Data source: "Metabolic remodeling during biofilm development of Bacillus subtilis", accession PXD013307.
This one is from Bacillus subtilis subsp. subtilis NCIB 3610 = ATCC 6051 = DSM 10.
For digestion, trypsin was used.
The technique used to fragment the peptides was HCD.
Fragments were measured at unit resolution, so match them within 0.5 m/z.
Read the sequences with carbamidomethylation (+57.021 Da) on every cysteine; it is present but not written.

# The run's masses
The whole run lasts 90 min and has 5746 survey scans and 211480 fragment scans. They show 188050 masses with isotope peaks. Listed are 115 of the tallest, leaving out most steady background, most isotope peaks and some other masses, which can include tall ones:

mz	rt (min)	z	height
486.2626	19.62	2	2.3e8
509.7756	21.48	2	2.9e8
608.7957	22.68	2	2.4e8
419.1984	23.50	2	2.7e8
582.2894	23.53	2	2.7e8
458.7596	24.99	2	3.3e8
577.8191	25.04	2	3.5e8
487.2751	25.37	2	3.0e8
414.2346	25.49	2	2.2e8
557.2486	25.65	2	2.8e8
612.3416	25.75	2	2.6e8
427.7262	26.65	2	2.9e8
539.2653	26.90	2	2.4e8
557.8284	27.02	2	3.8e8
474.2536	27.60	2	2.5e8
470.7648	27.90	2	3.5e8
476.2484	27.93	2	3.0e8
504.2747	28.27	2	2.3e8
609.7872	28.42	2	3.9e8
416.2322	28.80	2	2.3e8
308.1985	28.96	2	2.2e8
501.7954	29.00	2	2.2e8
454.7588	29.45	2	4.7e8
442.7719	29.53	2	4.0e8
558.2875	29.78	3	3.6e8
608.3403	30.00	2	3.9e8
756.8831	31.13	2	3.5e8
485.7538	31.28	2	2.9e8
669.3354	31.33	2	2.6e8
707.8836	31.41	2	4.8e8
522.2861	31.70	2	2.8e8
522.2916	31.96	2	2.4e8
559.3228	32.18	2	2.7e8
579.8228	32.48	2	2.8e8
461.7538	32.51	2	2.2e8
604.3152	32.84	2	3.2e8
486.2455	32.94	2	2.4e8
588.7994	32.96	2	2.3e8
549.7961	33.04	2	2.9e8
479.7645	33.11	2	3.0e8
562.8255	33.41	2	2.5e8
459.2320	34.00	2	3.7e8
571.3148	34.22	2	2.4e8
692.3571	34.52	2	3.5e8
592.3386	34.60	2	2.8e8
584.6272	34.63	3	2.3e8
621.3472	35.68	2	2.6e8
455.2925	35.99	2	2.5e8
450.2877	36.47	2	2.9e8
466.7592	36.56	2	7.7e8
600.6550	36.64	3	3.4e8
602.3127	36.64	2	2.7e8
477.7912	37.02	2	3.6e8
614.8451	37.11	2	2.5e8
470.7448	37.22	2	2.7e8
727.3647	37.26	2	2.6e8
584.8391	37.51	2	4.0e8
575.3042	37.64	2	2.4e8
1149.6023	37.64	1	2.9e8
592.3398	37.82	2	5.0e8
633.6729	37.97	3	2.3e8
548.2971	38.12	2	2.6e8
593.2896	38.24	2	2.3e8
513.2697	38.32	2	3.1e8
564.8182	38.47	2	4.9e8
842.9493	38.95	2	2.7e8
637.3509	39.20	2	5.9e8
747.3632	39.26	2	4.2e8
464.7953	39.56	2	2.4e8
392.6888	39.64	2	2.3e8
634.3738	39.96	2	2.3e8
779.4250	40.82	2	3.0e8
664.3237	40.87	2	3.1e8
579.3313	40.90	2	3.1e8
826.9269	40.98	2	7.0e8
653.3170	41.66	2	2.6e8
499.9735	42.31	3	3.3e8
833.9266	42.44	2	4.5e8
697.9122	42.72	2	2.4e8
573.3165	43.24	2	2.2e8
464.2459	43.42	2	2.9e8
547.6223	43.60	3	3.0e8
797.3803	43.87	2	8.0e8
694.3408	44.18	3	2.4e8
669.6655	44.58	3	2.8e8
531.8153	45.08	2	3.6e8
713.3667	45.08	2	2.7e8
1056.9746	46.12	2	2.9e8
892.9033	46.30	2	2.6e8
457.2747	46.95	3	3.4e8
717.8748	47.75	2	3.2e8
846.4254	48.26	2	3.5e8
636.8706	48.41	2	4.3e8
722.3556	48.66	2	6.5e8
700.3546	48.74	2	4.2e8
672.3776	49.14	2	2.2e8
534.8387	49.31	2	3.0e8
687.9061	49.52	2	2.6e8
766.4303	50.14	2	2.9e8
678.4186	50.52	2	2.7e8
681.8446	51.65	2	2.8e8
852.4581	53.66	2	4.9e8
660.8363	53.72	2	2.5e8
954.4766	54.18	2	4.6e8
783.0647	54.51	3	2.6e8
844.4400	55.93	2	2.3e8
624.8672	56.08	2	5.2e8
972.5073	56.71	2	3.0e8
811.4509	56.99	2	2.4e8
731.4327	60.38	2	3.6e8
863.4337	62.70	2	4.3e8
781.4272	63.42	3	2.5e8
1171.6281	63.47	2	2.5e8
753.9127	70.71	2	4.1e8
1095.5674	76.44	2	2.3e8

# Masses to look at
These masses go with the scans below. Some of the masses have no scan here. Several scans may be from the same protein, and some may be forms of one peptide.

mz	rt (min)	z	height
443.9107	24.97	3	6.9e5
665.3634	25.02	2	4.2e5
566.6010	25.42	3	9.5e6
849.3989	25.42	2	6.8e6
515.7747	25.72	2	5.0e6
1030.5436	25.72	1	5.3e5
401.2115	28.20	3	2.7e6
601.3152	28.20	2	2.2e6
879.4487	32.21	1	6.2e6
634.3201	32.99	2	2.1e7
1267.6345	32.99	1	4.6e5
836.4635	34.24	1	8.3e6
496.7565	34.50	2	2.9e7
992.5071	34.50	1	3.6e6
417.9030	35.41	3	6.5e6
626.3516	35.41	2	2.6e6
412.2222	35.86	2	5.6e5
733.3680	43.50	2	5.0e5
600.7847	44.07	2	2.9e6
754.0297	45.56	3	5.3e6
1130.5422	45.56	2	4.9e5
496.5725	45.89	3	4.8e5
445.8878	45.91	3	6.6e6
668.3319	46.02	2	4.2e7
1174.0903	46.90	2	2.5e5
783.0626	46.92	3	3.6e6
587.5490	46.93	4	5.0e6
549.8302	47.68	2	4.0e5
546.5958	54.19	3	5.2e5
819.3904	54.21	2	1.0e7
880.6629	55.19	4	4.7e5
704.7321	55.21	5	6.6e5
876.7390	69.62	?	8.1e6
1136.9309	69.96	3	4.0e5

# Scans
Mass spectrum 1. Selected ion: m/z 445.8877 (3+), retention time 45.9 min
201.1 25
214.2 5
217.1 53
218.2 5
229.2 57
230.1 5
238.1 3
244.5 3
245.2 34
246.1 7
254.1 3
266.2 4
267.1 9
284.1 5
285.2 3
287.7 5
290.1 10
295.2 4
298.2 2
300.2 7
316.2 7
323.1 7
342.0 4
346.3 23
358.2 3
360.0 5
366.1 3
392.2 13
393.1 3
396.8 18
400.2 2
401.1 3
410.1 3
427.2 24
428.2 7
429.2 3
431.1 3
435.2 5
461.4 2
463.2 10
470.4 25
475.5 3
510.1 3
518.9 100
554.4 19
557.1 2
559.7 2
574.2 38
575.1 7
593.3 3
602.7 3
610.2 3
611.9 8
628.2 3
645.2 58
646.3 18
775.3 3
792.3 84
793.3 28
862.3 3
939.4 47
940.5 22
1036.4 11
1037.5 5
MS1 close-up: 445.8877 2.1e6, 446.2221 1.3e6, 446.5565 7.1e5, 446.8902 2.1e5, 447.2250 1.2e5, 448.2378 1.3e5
Ions assigned: y2 290.1, y3 427.2, y4 574.2, y5 645.2, y5^2+ 323.1, y6 792.3, y6^2+ 396.8, y7 939.4, y7^2+ 470.4, y8 1036.4, y8^2+ 518.9, y9^2+ 554.4, y10^2+ 611.9, b2 229.2, b3 300.2, y3-NH3 410.1, y5-NH3 628.2, y6-NH3 775.3, a2 201.1, b6^2+ or y8^3+ 346.3, y3 M+1 428.2, y4 M+1 575.1, y5 M+1 646.3, y6 M+1 793.3, y7 M+1 940.5, y8 M+1 1037.5
Leading candidate: LDAPFFAFHDR (confidence 0.99)

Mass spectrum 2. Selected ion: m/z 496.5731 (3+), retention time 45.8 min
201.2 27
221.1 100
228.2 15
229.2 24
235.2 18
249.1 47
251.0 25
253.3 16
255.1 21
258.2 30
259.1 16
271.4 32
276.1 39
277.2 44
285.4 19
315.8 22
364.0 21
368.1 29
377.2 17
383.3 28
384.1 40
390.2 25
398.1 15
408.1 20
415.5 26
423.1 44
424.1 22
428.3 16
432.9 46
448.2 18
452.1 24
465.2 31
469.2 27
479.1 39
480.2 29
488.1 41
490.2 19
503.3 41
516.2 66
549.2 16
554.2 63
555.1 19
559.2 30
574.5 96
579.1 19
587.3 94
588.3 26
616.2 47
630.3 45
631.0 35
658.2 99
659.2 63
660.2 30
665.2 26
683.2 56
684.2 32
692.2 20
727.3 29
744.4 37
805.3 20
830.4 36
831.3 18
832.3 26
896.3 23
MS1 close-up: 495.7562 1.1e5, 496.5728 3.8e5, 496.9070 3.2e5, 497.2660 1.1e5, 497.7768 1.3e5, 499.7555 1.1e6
Ions assigned: y2 276.1, y3 423.1, y4 554.2, y5 683.2, y6 830.4, y6^2+ 415.5, b4 516.2, b5 587.3, b6 658.2, b7 805.3, y5-H2O 665.2, y4 M+1 555.1, b5 M+1 588.3, y5 M+1 684.2, y6 M+1 831.3
Leading candidate: MRVEAAFEMFEK (confidence 0.99)

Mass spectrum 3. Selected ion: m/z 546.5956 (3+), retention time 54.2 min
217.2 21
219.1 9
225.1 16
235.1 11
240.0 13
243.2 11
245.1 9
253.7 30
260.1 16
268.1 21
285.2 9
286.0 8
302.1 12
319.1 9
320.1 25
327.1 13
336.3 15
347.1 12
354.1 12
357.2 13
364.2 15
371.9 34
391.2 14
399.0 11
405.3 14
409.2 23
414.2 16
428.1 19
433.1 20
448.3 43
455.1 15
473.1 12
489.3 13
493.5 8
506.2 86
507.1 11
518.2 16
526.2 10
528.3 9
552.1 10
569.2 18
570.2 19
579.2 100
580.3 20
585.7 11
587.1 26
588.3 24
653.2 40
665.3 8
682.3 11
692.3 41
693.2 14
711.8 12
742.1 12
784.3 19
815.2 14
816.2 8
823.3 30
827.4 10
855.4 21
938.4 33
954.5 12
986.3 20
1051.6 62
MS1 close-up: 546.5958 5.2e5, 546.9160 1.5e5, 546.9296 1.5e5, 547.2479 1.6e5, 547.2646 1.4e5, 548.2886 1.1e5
Ions assigned: y2 260.1, y3 391.2, y4 448.3, y5 579.2, y6 692.3, y7 823.3, y8 938.4, y9 1051.6, y9^2+ 526.2, b4 473.1, b5 587.1, b7 815.2, b4-H2O 455.1, b5-H2O 569.2, y5 M+1 580.3, y6 M+1 693.2, b7 M+1 816.2
Leading candidate: ETNQNLDMIMGMIK (confidence 0.99)

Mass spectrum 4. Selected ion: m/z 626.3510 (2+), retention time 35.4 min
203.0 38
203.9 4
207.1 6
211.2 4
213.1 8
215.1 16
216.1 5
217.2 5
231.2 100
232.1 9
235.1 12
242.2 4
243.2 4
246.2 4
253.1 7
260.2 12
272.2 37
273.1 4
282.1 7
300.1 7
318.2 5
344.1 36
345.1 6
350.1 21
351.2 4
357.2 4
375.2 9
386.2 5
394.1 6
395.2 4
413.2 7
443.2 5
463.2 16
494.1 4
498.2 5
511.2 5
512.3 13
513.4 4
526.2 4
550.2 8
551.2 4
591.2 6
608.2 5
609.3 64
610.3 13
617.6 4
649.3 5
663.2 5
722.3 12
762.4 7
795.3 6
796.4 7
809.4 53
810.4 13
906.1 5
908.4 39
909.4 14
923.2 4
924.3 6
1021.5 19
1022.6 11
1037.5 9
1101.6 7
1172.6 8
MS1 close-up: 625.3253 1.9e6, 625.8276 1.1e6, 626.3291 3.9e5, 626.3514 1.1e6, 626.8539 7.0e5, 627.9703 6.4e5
Ions assigned: y2 260.2, y3 375.2, y4 512.3, y5 609.3, y6 722.3, y7 809.4, y8 908.4, y9 1021.5, y9^2+ 511.2, b2 231.2, b3 344.1, b4 443.2, y2-H2O 242.2, y3-H2O 357.2, y4-H2O 494.1, y5-H2O 591.2, b2-H2O 213.1, a2 203.0, y4 M+1 513.4, y5 M+1 610.3, y7 M+1 810.4, y8 M+1 909.4, y9 M+1 1022.6
Leading candidate: TEIVSLPHDIK (confidence 0.99)

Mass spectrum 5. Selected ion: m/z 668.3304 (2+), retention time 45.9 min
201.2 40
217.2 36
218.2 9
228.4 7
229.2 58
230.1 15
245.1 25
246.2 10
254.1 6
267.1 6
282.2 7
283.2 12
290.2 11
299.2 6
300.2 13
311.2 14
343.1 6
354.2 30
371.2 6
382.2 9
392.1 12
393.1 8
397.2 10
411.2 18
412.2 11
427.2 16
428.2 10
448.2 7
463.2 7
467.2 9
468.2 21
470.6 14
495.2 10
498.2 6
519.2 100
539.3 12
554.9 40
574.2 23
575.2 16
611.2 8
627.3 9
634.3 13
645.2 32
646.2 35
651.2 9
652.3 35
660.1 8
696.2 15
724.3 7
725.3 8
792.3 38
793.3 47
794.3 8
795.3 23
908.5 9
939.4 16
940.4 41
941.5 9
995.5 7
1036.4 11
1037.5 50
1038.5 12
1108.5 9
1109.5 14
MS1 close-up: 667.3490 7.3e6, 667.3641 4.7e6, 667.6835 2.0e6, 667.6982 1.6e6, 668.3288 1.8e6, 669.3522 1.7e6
Same neutral mass as scan 1, in a different charge state and at about the same time. Shared peaks include that scan's y2, y3, y4, y5, y6, y7, y8 and y8^2+.
Ions assigned: y2 290.2, y3 427.2, y4 574.2, y5 645.2, y6 792.3, y7 939.4, y8 1036.4, y8^2+ 519.2, b2 229.2, b3 300.2, b4 397.2, b3-H2O 282.2, a2 201.2
Leading candidate: LDAPFFAFHDR (confidence 0.99)

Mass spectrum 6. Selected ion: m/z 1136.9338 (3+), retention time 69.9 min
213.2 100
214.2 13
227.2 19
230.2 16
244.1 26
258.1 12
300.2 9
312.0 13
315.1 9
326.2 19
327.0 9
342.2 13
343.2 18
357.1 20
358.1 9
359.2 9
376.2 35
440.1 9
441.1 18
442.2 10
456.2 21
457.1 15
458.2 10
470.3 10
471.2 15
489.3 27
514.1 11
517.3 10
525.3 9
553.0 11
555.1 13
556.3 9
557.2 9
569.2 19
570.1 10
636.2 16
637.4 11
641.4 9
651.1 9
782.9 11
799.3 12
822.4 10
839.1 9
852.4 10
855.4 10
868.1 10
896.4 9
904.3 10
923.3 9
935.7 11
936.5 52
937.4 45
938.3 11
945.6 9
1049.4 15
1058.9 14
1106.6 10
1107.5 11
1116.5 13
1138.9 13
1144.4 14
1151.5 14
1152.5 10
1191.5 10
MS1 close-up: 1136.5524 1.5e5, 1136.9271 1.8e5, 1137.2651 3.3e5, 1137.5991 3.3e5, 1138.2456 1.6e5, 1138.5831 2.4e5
Ions assigned: y3 376.2, y4 489.3, y5 636.2, y6 822.4, y8 936.5, y9 1049.4, y9^2+ 525.3, y18^2+ 1058.9, b2 213.2, b3 326.2, b4 441.1, b5 569.2, y2-NH3 258.1, y4-H2O 471.2
Leading candidate: VLIDQVNDLLGIHLENEEVDTIGGWFLTQK (confidence 0.90)

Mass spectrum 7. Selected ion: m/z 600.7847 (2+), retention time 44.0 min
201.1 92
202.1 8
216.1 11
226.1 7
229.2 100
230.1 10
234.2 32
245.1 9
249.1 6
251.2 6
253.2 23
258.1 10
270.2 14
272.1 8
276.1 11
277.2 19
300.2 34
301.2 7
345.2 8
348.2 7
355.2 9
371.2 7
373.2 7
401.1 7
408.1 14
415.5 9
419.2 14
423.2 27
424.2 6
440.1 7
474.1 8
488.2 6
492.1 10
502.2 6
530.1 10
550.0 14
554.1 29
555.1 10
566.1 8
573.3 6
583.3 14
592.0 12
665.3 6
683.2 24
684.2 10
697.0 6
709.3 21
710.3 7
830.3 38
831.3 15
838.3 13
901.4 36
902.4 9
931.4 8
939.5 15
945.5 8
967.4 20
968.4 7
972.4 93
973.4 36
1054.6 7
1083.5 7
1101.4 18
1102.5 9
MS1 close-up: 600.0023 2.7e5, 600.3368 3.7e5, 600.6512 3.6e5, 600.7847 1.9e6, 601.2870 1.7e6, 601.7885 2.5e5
Relative to scan 2, this peptide measures about 287.14 Da lighter. Shared peaks include scan 2's y2, y3, y4, y5 and y6. Moved by the same mass: that scan's b4 to 229.2 (b2 here), b5 to 300.2 (b3 here), b6 to 371.2 (b4 here).
Ions assigned: y2 276.1, y3 423.2, y4 554.1, y5 683.2, y6 830.3, y7 901.4, y8 972.4, y9 1101.4, b2 229.2, b3 300.2, b4 371.2, b9 1054.6, y2-H2O 258.1, y5-H2O 665.3, y9-H2O 1083.5, a2 201.1, a3 272.1, prec-H2O^2+ 592.0, y3 M+1 424.2, y4 M+1 555.1, y5 M+1 684.2, y6 M+1 831.3, y7 M+1 902.4, y8 M+1 973.4, y9 M+1 1102.5
Leading candidate: VEAAFEMFEK (confidence 0.99)

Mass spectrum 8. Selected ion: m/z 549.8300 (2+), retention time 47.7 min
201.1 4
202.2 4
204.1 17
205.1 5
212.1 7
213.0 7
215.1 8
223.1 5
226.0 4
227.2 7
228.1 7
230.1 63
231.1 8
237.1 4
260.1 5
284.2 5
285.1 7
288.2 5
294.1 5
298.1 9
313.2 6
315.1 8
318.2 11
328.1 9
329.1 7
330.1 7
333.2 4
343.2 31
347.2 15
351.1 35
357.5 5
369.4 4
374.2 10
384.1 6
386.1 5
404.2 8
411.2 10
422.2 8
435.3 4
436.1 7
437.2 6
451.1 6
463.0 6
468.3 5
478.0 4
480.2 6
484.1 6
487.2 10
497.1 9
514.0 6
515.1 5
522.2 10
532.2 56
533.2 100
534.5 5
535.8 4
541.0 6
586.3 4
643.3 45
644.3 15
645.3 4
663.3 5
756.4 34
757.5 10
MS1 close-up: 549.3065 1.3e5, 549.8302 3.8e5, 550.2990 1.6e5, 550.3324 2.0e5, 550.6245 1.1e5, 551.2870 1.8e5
Ions assigned: y2 260.1, y3 374.2, y4 487.2, y5 586.3, y6 643.3, y7 756.4, b2 230.1, b3 343.2, b2-H2O 212.1, a3 315.1, y6 M+1 644.3, y7 M+1 757.5
Leading candidate: DNIIGVINIK (confidence 0.99)

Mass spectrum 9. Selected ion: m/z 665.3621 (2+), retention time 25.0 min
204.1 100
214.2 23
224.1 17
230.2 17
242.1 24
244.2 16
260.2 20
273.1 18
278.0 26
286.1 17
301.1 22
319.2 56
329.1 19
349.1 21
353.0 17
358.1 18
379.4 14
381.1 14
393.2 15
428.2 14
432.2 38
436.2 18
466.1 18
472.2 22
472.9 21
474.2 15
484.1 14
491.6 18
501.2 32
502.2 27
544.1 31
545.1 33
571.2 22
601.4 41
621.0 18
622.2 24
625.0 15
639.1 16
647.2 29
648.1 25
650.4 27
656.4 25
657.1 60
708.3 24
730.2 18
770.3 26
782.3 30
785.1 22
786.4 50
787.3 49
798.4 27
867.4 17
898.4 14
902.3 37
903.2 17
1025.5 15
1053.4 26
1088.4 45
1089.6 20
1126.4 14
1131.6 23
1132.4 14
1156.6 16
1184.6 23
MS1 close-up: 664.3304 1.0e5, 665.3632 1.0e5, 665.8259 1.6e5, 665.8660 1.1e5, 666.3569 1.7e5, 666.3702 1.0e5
Ions assigned: y2 204.1, y3 319.2, y4 432.2, y6 708.3, y8 902.3, y10 1088.4, y11^2+ 601.4, b2 242.1, b4 428.2, b6 622.2, b8 898.4, b10 1126.4, b2-H2O 224.1, a2 214.2, y5 or y10^2+ 545.1, prec-H2O^2+ 656.4, prec-NH3^2+ 657.1, y8 M+1 903.2, y10 M+1 1089.6
Leading candidate: KIGEGHYILDGK (confidence 0.99)

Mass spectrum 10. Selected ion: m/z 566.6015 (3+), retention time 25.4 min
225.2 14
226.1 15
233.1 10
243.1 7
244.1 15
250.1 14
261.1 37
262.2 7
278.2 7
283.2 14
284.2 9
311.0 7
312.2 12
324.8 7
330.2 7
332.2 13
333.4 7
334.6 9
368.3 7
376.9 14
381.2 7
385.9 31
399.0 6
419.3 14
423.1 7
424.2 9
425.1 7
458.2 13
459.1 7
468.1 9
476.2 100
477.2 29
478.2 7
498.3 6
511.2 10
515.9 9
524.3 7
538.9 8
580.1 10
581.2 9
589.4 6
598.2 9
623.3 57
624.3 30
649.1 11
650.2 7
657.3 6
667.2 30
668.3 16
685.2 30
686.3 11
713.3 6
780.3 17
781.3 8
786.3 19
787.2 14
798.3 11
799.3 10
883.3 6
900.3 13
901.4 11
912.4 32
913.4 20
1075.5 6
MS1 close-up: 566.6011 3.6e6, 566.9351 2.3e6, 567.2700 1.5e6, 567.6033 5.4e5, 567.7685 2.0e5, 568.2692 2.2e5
Ions assigned: y2 261.1, y3 332.2, y4 419.3, y5 476.2, y6 623.3, y6^2+ 312.2, y7 786.3, y8 900.3, b4 424.2, b5 511.2, b6 598.2, b7 685.2, b8 798.3, b9 912.4, b10 1075.5, y2-H2O 243.1, y2-NH3 244.1, y5-H2O 458.2, y8-NH3 883.3, y9-H2O^2+ 498.3, b6-H2O 580.1, b7-H2O 667.2, b8-H2O 780.3, a7 657.3, y5 M+1 477.2, y6 M+1 624.3, b7 M+1 686.3, b8-H2O M+1 781.3, b9 M+1 913.4
Leading candidate: AQSHSSSINYFGSANK (confidence 0.99)

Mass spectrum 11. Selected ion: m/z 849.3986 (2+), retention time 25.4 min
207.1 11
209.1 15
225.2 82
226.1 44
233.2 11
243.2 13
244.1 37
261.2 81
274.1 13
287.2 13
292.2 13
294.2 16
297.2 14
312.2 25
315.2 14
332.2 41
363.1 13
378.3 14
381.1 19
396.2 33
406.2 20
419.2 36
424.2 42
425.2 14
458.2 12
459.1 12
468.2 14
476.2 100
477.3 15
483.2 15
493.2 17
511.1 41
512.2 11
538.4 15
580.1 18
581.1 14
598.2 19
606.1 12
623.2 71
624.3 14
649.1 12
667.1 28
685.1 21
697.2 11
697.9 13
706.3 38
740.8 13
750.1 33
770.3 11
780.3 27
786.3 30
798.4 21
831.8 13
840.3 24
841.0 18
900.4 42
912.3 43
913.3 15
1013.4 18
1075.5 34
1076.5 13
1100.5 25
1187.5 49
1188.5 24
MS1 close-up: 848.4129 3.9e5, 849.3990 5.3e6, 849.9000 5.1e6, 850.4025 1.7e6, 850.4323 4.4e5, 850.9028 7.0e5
Same neutral mass as scan 10, at another charge and at about the same time. The peaks in common include that scan's b10, y2, y3, y4, y5, y6, y7 and y8.
Ions assigned: y2 261.2, y3 332.2, y4 419.2, y5 476.2, y6 623.2, y7 786.3, y8 900.4, y9 1013.4, y10 1100.5, y11 1187.5, y13^2+ 706.3, y14^2+ 750.1, b3 287.2, b4 424.2, b5 511.1, b6 598.2, b7 685.1, b8 798.4, b9 912.3, b10 1075.5, b10^2+ 538.4, y2-H2O 243.2, y3-NH3 315.2, y5-H2O 458.2, b4-H2O 406.2, b5-H2O 493.2, b6-H2O 580.1, b8-H2O 780.3, a5 483.2, a8 770.3, prec-H2O^2+ 840.3, b4 M+1 425.2, y5 M+1 477.3, b5 M+1 512.2, y6 M+1 624.3, b9 M+1 913.3, b10 M+1 1076.5, y11 M+1 1188.5
Leading candidate: AQSHSSSINYFGSANK (confidence 0.99)

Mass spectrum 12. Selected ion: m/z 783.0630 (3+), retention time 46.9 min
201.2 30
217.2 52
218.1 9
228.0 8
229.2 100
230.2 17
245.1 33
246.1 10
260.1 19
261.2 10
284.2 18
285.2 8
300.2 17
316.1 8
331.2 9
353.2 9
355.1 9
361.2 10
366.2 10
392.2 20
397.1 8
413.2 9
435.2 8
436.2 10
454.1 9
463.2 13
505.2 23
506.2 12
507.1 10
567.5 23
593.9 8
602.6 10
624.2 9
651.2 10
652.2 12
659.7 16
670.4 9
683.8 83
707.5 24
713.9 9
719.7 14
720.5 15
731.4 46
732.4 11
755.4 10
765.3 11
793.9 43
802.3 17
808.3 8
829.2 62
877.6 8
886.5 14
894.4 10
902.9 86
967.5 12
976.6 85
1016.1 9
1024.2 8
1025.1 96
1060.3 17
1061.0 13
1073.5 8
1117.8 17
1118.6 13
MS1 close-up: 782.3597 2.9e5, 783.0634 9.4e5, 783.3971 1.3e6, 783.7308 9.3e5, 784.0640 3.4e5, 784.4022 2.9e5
Relative to scan 5, this peptide measures about 1011.52 Da heavier. Shared peaks include that scan's b2, b3 and b4.
Ions assigned: y2 260.1, y3 361.2, y5 505.2, y7 731.4, y7^2+ 366.2, y8 802.3, y11^2+ 593.9, y13^2+ 719.7, y14^2+ 793.9, y15^2+ 829.2, y16^2+ 902.9, y19^2+ 1060.3, y20^2+ 1117.8, b2 229.2, b3 300.2, b4 397.1, y7 M+1 732.4
Leading candidate: LDAPFFAFHDRDIAPEGSTLK (confidence 0.99)

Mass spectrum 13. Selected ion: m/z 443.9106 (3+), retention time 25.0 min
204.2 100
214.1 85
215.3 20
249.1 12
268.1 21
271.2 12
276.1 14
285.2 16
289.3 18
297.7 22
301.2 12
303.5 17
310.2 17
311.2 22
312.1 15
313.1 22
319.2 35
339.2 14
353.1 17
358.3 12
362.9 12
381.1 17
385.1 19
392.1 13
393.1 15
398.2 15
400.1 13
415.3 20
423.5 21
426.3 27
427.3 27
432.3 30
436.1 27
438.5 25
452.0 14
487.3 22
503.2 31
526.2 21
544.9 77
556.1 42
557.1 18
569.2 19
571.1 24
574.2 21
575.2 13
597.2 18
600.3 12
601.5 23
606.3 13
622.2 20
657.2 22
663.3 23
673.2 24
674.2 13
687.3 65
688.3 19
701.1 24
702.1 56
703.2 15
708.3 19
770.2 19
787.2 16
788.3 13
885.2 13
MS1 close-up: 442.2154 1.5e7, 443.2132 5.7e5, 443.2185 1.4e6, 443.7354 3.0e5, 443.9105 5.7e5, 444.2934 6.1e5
Same neutral mass as scan 9, at another charge and at about the same time. The peaks in common include scan 9's b6, y2, y3, y4, y6 and y11^2+.
Ions assigned: y2 204.2, y3 319.2, y4 432.3, y6 708.3, y7^2+ 423.5, y8^2+ 452.0, y10^2+ 544.9, y11^2+ 601.5, b6 622.2, y3-H2O 301.2, a2 214.1, a3 271.2
Leading candidate: KIGEGHYILDGK (confidence 0.99)

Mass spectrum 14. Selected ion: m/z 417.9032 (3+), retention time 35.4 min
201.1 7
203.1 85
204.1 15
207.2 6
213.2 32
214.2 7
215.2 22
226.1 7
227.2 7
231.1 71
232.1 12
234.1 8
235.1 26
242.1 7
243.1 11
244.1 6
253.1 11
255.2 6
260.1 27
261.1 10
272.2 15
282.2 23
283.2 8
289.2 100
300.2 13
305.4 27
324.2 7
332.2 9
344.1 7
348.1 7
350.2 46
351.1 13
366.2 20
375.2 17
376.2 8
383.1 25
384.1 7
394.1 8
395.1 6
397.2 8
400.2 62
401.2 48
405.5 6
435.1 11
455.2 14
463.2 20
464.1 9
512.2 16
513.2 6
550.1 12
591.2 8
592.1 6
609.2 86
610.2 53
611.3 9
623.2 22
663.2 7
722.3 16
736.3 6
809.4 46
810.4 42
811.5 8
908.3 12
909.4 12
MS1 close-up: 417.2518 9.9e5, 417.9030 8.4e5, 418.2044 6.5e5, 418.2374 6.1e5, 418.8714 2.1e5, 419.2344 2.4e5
The same neutral mass as scan 4, in a different charge state and at about the same time. Recurring here: scan 4's b3, y2, y3, y4, y5, y6, y7 and y8.
Ions assigned: y2 260.1, y3 375.2, y4 512.2, y5 609.2, y5^2+ 305.4, y6 722.3, y7 809.4, y7^2+ 405.5, y8 908.3, y8^2+ 455.2, b2 231.1, b3 344.1, y2-H2O 242.1, y2-NH3 243.1, a2 203.1, y4 M+1 513.2
Leading candidate: TEIVSLPHDIK (confidence 0.99)

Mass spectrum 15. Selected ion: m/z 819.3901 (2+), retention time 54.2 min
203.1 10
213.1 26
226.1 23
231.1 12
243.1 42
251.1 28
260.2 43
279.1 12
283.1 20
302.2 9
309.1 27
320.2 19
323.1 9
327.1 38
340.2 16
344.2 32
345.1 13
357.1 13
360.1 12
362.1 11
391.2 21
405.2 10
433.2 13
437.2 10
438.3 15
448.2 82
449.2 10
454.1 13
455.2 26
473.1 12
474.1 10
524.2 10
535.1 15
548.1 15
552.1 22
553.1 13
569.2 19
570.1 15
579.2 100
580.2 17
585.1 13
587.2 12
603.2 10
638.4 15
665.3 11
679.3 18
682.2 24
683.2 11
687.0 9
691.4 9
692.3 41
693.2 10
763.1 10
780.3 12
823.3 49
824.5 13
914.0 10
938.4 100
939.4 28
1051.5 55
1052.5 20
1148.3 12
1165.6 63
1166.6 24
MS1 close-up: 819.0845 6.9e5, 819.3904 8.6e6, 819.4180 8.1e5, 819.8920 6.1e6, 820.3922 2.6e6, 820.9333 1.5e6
Same neutral mass as scan 3, in a different charge state and at about the same time. The peaks in common include that scan's y2, y3, y4, y5, y6, y7, y8 and y9.
Ions assigned: y2 260.2, y3 391.2, y4 448.2, y5 579.2, y6 692.3, y7 823.3, y8 938.4, y9 1051.5, y10 1165.6, b2 231.1, b3 345.1, b4 473.1, b5 587.2, y2-NH3 243.1, b2-H2O 213.1, b3-H2O 327.1, b4-H2O 455.2, b5-H2O 569.2, a2 203.1, y4 M+1 449.2, y5 M+1 580.2, y6 M+1 693.2, y7 M+1 824.5, y8 M+1 939.4, y9 M+1 1052.5, y10 M+1 1166.6
Leading candidate: ETNQNLDMIMGMIK (confidence 0.99)

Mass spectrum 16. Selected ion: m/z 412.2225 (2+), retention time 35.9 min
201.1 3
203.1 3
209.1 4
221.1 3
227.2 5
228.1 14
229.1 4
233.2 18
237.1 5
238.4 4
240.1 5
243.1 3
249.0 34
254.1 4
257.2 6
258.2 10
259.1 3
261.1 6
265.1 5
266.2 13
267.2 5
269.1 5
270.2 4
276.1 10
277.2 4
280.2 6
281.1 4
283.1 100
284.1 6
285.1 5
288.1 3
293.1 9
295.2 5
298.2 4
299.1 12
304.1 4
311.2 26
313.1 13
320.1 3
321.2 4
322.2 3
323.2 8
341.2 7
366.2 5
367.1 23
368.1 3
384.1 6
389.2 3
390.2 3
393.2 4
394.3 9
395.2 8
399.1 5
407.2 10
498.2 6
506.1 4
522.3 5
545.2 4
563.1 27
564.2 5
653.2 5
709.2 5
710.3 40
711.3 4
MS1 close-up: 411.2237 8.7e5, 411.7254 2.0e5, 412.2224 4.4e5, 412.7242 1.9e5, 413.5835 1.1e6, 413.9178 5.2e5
Ions assigned: y2 276.1, y3 407.2, y4 506.1, y5 563.1, y6 710.3, b2 261.1, y5-H2O 545.2, b2-H2O 243.1, b4-H2O 399.1, a2 233.2, y5 M+1 564.2, y6 M+1 711.3
Leading candidate: LFGVMEK (confidence 0.90)

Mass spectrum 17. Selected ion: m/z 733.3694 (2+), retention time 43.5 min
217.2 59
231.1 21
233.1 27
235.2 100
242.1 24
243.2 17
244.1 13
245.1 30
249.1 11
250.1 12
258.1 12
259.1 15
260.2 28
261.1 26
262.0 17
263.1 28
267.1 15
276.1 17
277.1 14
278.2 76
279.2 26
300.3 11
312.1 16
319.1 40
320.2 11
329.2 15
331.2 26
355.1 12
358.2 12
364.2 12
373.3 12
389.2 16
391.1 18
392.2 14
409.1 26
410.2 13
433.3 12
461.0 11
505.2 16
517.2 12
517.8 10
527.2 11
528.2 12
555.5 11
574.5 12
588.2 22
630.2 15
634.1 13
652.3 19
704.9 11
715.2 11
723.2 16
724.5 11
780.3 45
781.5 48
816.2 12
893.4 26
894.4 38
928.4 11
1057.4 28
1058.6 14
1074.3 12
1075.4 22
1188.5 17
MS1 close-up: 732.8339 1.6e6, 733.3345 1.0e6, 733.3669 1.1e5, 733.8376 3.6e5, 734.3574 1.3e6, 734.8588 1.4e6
Ions assigned: y2 276.1, y3 389.2, y4 517.2, y5 630.2, b6 723.2, y2-H2O 258.1, y2-NH3 259.1, b3-H2O 312.1, a4 433.3, prec-H2O^2+ 724.5
Leading candidate: ISEMM[Oxidation]DIIQIEK (confidence 0.80); alternatively ISEM[Oxidation]MDIIQIEK (confidence 0.10)

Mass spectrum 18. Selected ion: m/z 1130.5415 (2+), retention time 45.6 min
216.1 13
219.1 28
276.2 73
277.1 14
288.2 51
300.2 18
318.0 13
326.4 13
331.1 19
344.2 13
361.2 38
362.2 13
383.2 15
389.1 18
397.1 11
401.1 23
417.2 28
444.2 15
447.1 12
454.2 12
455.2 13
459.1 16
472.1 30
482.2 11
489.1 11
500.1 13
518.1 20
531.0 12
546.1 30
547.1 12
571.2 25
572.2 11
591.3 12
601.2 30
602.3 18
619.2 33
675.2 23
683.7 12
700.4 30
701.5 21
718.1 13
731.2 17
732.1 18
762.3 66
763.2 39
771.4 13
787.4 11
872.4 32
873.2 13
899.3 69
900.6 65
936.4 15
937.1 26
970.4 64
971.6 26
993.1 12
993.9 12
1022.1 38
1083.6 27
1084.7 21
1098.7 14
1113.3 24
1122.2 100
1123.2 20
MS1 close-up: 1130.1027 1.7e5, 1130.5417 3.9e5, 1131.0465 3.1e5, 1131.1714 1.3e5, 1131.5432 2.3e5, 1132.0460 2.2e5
Ions assigned: y2 288.2, y3 417.2, y4 546.1, y5 675.2, y6 762.3, y7 899.3, y8 970.4, y9 1083.6, y15^2+ 872.4, y16^2+ 936.4, y17^2+ 993.1, b2 219.1, b3 276.2, b4 389.1, b5 518.1, b6 619.2, b5-H2O 500.1, b6-H2O 601.2, b7-H2O 700.4, b8-H2O 787.4, a4 361.2, a6 591.3, y4 M+1 547.1, y6 M+1 763.2, y8 M+1 971.6, y9 M+1 1084.7
Leading candidate: AFGLETVSENELAHSEEELR (confidence 0.99)

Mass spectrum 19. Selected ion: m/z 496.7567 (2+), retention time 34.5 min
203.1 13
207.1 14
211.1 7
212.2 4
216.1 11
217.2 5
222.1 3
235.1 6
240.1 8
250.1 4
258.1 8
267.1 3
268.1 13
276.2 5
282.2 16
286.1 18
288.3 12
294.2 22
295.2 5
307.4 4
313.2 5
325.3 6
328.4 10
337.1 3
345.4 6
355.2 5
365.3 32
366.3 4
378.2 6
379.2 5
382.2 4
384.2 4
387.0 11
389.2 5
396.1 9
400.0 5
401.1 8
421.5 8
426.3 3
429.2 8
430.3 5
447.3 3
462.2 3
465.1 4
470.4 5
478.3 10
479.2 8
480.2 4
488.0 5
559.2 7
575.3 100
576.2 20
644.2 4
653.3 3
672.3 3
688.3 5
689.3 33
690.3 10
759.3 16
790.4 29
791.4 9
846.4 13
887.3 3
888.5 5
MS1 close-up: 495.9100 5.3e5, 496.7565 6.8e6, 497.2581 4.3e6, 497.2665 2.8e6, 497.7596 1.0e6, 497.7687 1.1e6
Ions assigned: y2 294.2, y3 365.3, y4 478.3, y5 575.3, y5^2+ 288.3, y6 689.3, y7 790.4, y7^2+ 396.1, b2 203.1, b8 846.4, b3-H2O 286.1, b4-NH3 401.1, y3 M+1 366.3, y5 M+1 576.2, y6 M+1 690.3, y7 M+1 791.4
Leading candidate: DSTNPLAFK (confidence 0.99)

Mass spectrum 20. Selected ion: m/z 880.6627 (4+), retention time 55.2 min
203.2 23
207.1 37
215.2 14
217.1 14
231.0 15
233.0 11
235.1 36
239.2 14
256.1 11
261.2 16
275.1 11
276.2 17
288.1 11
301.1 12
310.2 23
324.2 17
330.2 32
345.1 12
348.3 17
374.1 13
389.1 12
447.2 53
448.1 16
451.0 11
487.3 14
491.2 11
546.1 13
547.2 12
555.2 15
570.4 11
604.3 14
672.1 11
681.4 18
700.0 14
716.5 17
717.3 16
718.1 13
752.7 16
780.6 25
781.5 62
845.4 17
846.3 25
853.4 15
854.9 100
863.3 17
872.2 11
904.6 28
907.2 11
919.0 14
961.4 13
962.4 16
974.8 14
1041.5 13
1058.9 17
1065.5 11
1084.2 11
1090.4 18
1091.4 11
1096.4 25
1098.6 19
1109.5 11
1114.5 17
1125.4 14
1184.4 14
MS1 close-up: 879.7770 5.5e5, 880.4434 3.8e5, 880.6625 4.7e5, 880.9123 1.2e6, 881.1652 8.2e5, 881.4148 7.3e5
Ions assigned: y2 310.2, y3 447.2, y6 845.4, y10^2+ 681.4, y16^2+ 961.4, y21^2+ 1184.4, b2 235.1, b3 348.3, b16^2+ 907.2, b2-H2O 217.1, b3-H2O 330.2, a2 207.1, y3 M+1 448.1
Leading candidate: FSIAYWHTFTADGTDVFGAATMQRPWDHYK (confidence 0.90)

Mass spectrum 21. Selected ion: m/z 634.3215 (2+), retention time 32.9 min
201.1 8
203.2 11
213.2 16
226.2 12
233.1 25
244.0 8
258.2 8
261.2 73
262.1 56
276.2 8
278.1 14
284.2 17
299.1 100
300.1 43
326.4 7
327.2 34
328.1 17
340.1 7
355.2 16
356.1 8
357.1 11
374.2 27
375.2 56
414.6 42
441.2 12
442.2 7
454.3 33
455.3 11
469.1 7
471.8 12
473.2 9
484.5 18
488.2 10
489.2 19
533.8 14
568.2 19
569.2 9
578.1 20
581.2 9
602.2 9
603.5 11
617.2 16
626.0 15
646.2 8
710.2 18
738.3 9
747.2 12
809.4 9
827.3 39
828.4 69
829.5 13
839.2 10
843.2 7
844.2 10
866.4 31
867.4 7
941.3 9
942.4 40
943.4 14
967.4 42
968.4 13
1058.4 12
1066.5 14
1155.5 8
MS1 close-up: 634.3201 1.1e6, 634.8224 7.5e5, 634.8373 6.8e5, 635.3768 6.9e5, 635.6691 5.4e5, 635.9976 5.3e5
Ions assigned: y3 261.2, y4 374.2, y5 473.2, y6 602.2, y8 827.3, y8^2+ 414.6, y9 941.3, b2 327.2, b3 441.2, y3-NH3 244.0, y8-H2O 809.4, a2 299.1
Leading candidate: YYNPQEVIGGK (confidence 0.99)

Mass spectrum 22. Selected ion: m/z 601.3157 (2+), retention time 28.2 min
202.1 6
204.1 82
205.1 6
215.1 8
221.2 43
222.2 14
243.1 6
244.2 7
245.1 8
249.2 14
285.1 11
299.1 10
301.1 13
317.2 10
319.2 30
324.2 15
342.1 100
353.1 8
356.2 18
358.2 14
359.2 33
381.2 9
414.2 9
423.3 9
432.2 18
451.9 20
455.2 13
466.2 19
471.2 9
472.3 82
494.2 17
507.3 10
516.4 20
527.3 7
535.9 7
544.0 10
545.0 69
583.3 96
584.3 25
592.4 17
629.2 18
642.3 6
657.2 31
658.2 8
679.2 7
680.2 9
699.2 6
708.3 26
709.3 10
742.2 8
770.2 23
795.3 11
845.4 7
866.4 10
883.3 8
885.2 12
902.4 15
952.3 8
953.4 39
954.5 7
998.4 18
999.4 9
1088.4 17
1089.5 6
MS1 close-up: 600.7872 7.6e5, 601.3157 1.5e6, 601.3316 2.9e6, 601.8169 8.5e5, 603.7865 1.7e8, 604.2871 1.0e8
Against scan 9, this peptide measures about 128.09 Da lighter. The peaks in common include that scan's y2, y3, y4, y6, y8 and y10. Shifted by that mass: scan 9's b6 to 494.2 (b5 here), b8 to 770.2 (b7 here), b10 to 998.4 (b9 here).
Ions assigned: y2 204.1, y3 319.2, y4 432.2, y6 708.3, y7 845.4, y7^2+ 423.3, y8 902.4, y8^2+ 451.9, y9^2+ 516.4, y10 1088.4, y10^2+ 545.0, b5 494.2, b6 657.2, b7 770.2, b8 883.3, b9 998.4, y3-H2O 301.1, y5-H2O 527.3, y10-H2O^2+ 535.9, a6 629.2, y4-H2O or y7-H2O^2+ 414.2, prec-H2O^2+ 592.4, b6 M+1 658.2, y6 M+1 709.3, b9 M+1 999.4, y10 M+1 1089.5
Leading candidate: IGEGHYILDGK (confidence 0.99)

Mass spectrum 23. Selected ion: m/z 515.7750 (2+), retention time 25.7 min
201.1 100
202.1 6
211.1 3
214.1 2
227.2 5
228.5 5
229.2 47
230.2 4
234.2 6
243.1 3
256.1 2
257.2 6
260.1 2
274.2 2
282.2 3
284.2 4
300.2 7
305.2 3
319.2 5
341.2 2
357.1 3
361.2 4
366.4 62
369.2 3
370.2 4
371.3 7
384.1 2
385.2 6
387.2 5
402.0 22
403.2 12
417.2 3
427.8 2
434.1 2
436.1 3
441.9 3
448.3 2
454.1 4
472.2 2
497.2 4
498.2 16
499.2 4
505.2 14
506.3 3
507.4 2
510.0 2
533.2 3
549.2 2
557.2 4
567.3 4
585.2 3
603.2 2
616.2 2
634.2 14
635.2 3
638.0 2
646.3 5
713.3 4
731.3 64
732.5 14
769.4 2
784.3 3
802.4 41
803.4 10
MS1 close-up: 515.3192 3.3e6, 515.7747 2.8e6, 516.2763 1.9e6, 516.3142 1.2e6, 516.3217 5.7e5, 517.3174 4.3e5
Relative to scan 12, the neutral mass is about 1316.63 Da lighter. Recurring here: scan 12's y2, y3, y5, y7, y7^2+ and y8. Moved by the same mass, divided by the ion's charge: that scan's y19^2+ to 402.0 (y8^2+ here).
Ions assigned: y2 260.1, y3 361.2, y4 448.3, y5 505.2, y6 634.2, y7 731.3, y7^2+ 366.4, y8 802.4, y8^2+ 402.0, b2 229.2, b3 300.2, y2-NH3 243.1, b2-H2O 211.1, b3-H2O 282.2, a2 201.1, a4 369.2, a5 498.2, y5 M+1 506.3, y6 M+1 635.2, y7 M+1 732.5, y8 M+1 803.4
Leading candidate: DIAPEGSTLK (confidence 0.99)

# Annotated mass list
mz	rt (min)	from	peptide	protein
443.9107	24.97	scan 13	KIGEGHYILDGK	yhdP
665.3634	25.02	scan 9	KIGEGHYILDGK	yhdP
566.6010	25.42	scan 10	AQSHSSSINYFGSANK	xylA
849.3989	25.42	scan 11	AQSHSSSINYFGSANK	xylA
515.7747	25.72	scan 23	DIAPEGSTLK	xylA
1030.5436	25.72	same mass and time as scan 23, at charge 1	DIAPEGSTLK	xylA
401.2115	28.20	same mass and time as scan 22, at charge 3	IGEGHYILDGK	yhdP
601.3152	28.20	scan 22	IGEGHYILDGK	yhdP
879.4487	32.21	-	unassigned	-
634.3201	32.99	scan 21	YYNPQEVIGGK	xylA
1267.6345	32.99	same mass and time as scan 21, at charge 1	YYNPQEVIGGK	xylA
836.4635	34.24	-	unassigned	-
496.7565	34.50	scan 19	DSTNPLAFK	xylA
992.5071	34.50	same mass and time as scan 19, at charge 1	DSTNPLAFK	xylA
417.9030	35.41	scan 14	TEIVSLPHDIK	yhdP
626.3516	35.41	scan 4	TEIVSLPHDIK	yhdP
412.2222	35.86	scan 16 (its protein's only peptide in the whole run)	LFGVMEK	opuE (rests on one peptide)
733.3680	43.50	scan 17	ISEMM[Oxidation]DIIQIEK (site uncertain)	yhdP
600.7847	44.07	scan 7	VEAAFEMFEK	xylA
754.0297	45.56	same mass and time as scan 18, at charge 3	AFGLETVSENELAHSEEELR	yhdP
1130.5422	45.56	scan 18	AFGLETVSENELAHSEEELR	yhdP
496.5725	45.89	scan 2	MRVEAAFEMFEK	xylA
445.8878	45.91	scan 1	LDAPFFAFHDR	xylA
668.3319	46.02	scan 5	LDAPFFAFHDR	xylA
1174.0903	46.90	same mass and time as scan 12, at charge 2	LDAPFFAFHDRDIAPEGSTLK	xylA
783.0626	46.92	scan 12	LDAPFFAFHDRDIAPEGSTLK	xylA
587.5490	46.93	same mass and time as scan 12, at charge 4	LDAPFFAFHDRDIAPEGSTLK	xylA
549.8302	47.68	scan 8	DNIIGVINIK	yhdP
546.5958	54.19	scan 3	ETNQNLDMIMGMIK	xylA
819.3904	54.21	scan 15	ETNQNLDMIMGMIK	xylA
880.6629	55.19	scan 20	FSIAYWHTFTADGTDVFGAATMQRPWDHYK	xylA
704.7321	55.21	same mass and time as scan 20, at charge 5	FSIAYWHTFTADGTDVFGAATMQRPWDHYK	xylA
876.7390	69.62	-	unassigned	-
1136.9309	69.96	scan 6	VLIDQVNDLLGIHLENEEVDTIGGWFLTQK	yhdP

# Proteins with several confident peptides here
- Scans 1, 2, 3, 5, 7, 10, 11, 12, 15, 19, 20, 21 and 23: 10 peptides of Xylose isomerase (xylA, P0CI80). These scans cover residues 2-17, 24-43, 51-80 and 87-133 of its 445 residues.
- Scans 4, 6, 8, 9, 13, 14, 17, 18 and 22: 7 peptides of UPF0053 protein YhdP (yhdP, O07585). These scans cover residues 166-185, 224-246, 258-267 and 355-396 of its 444 residues.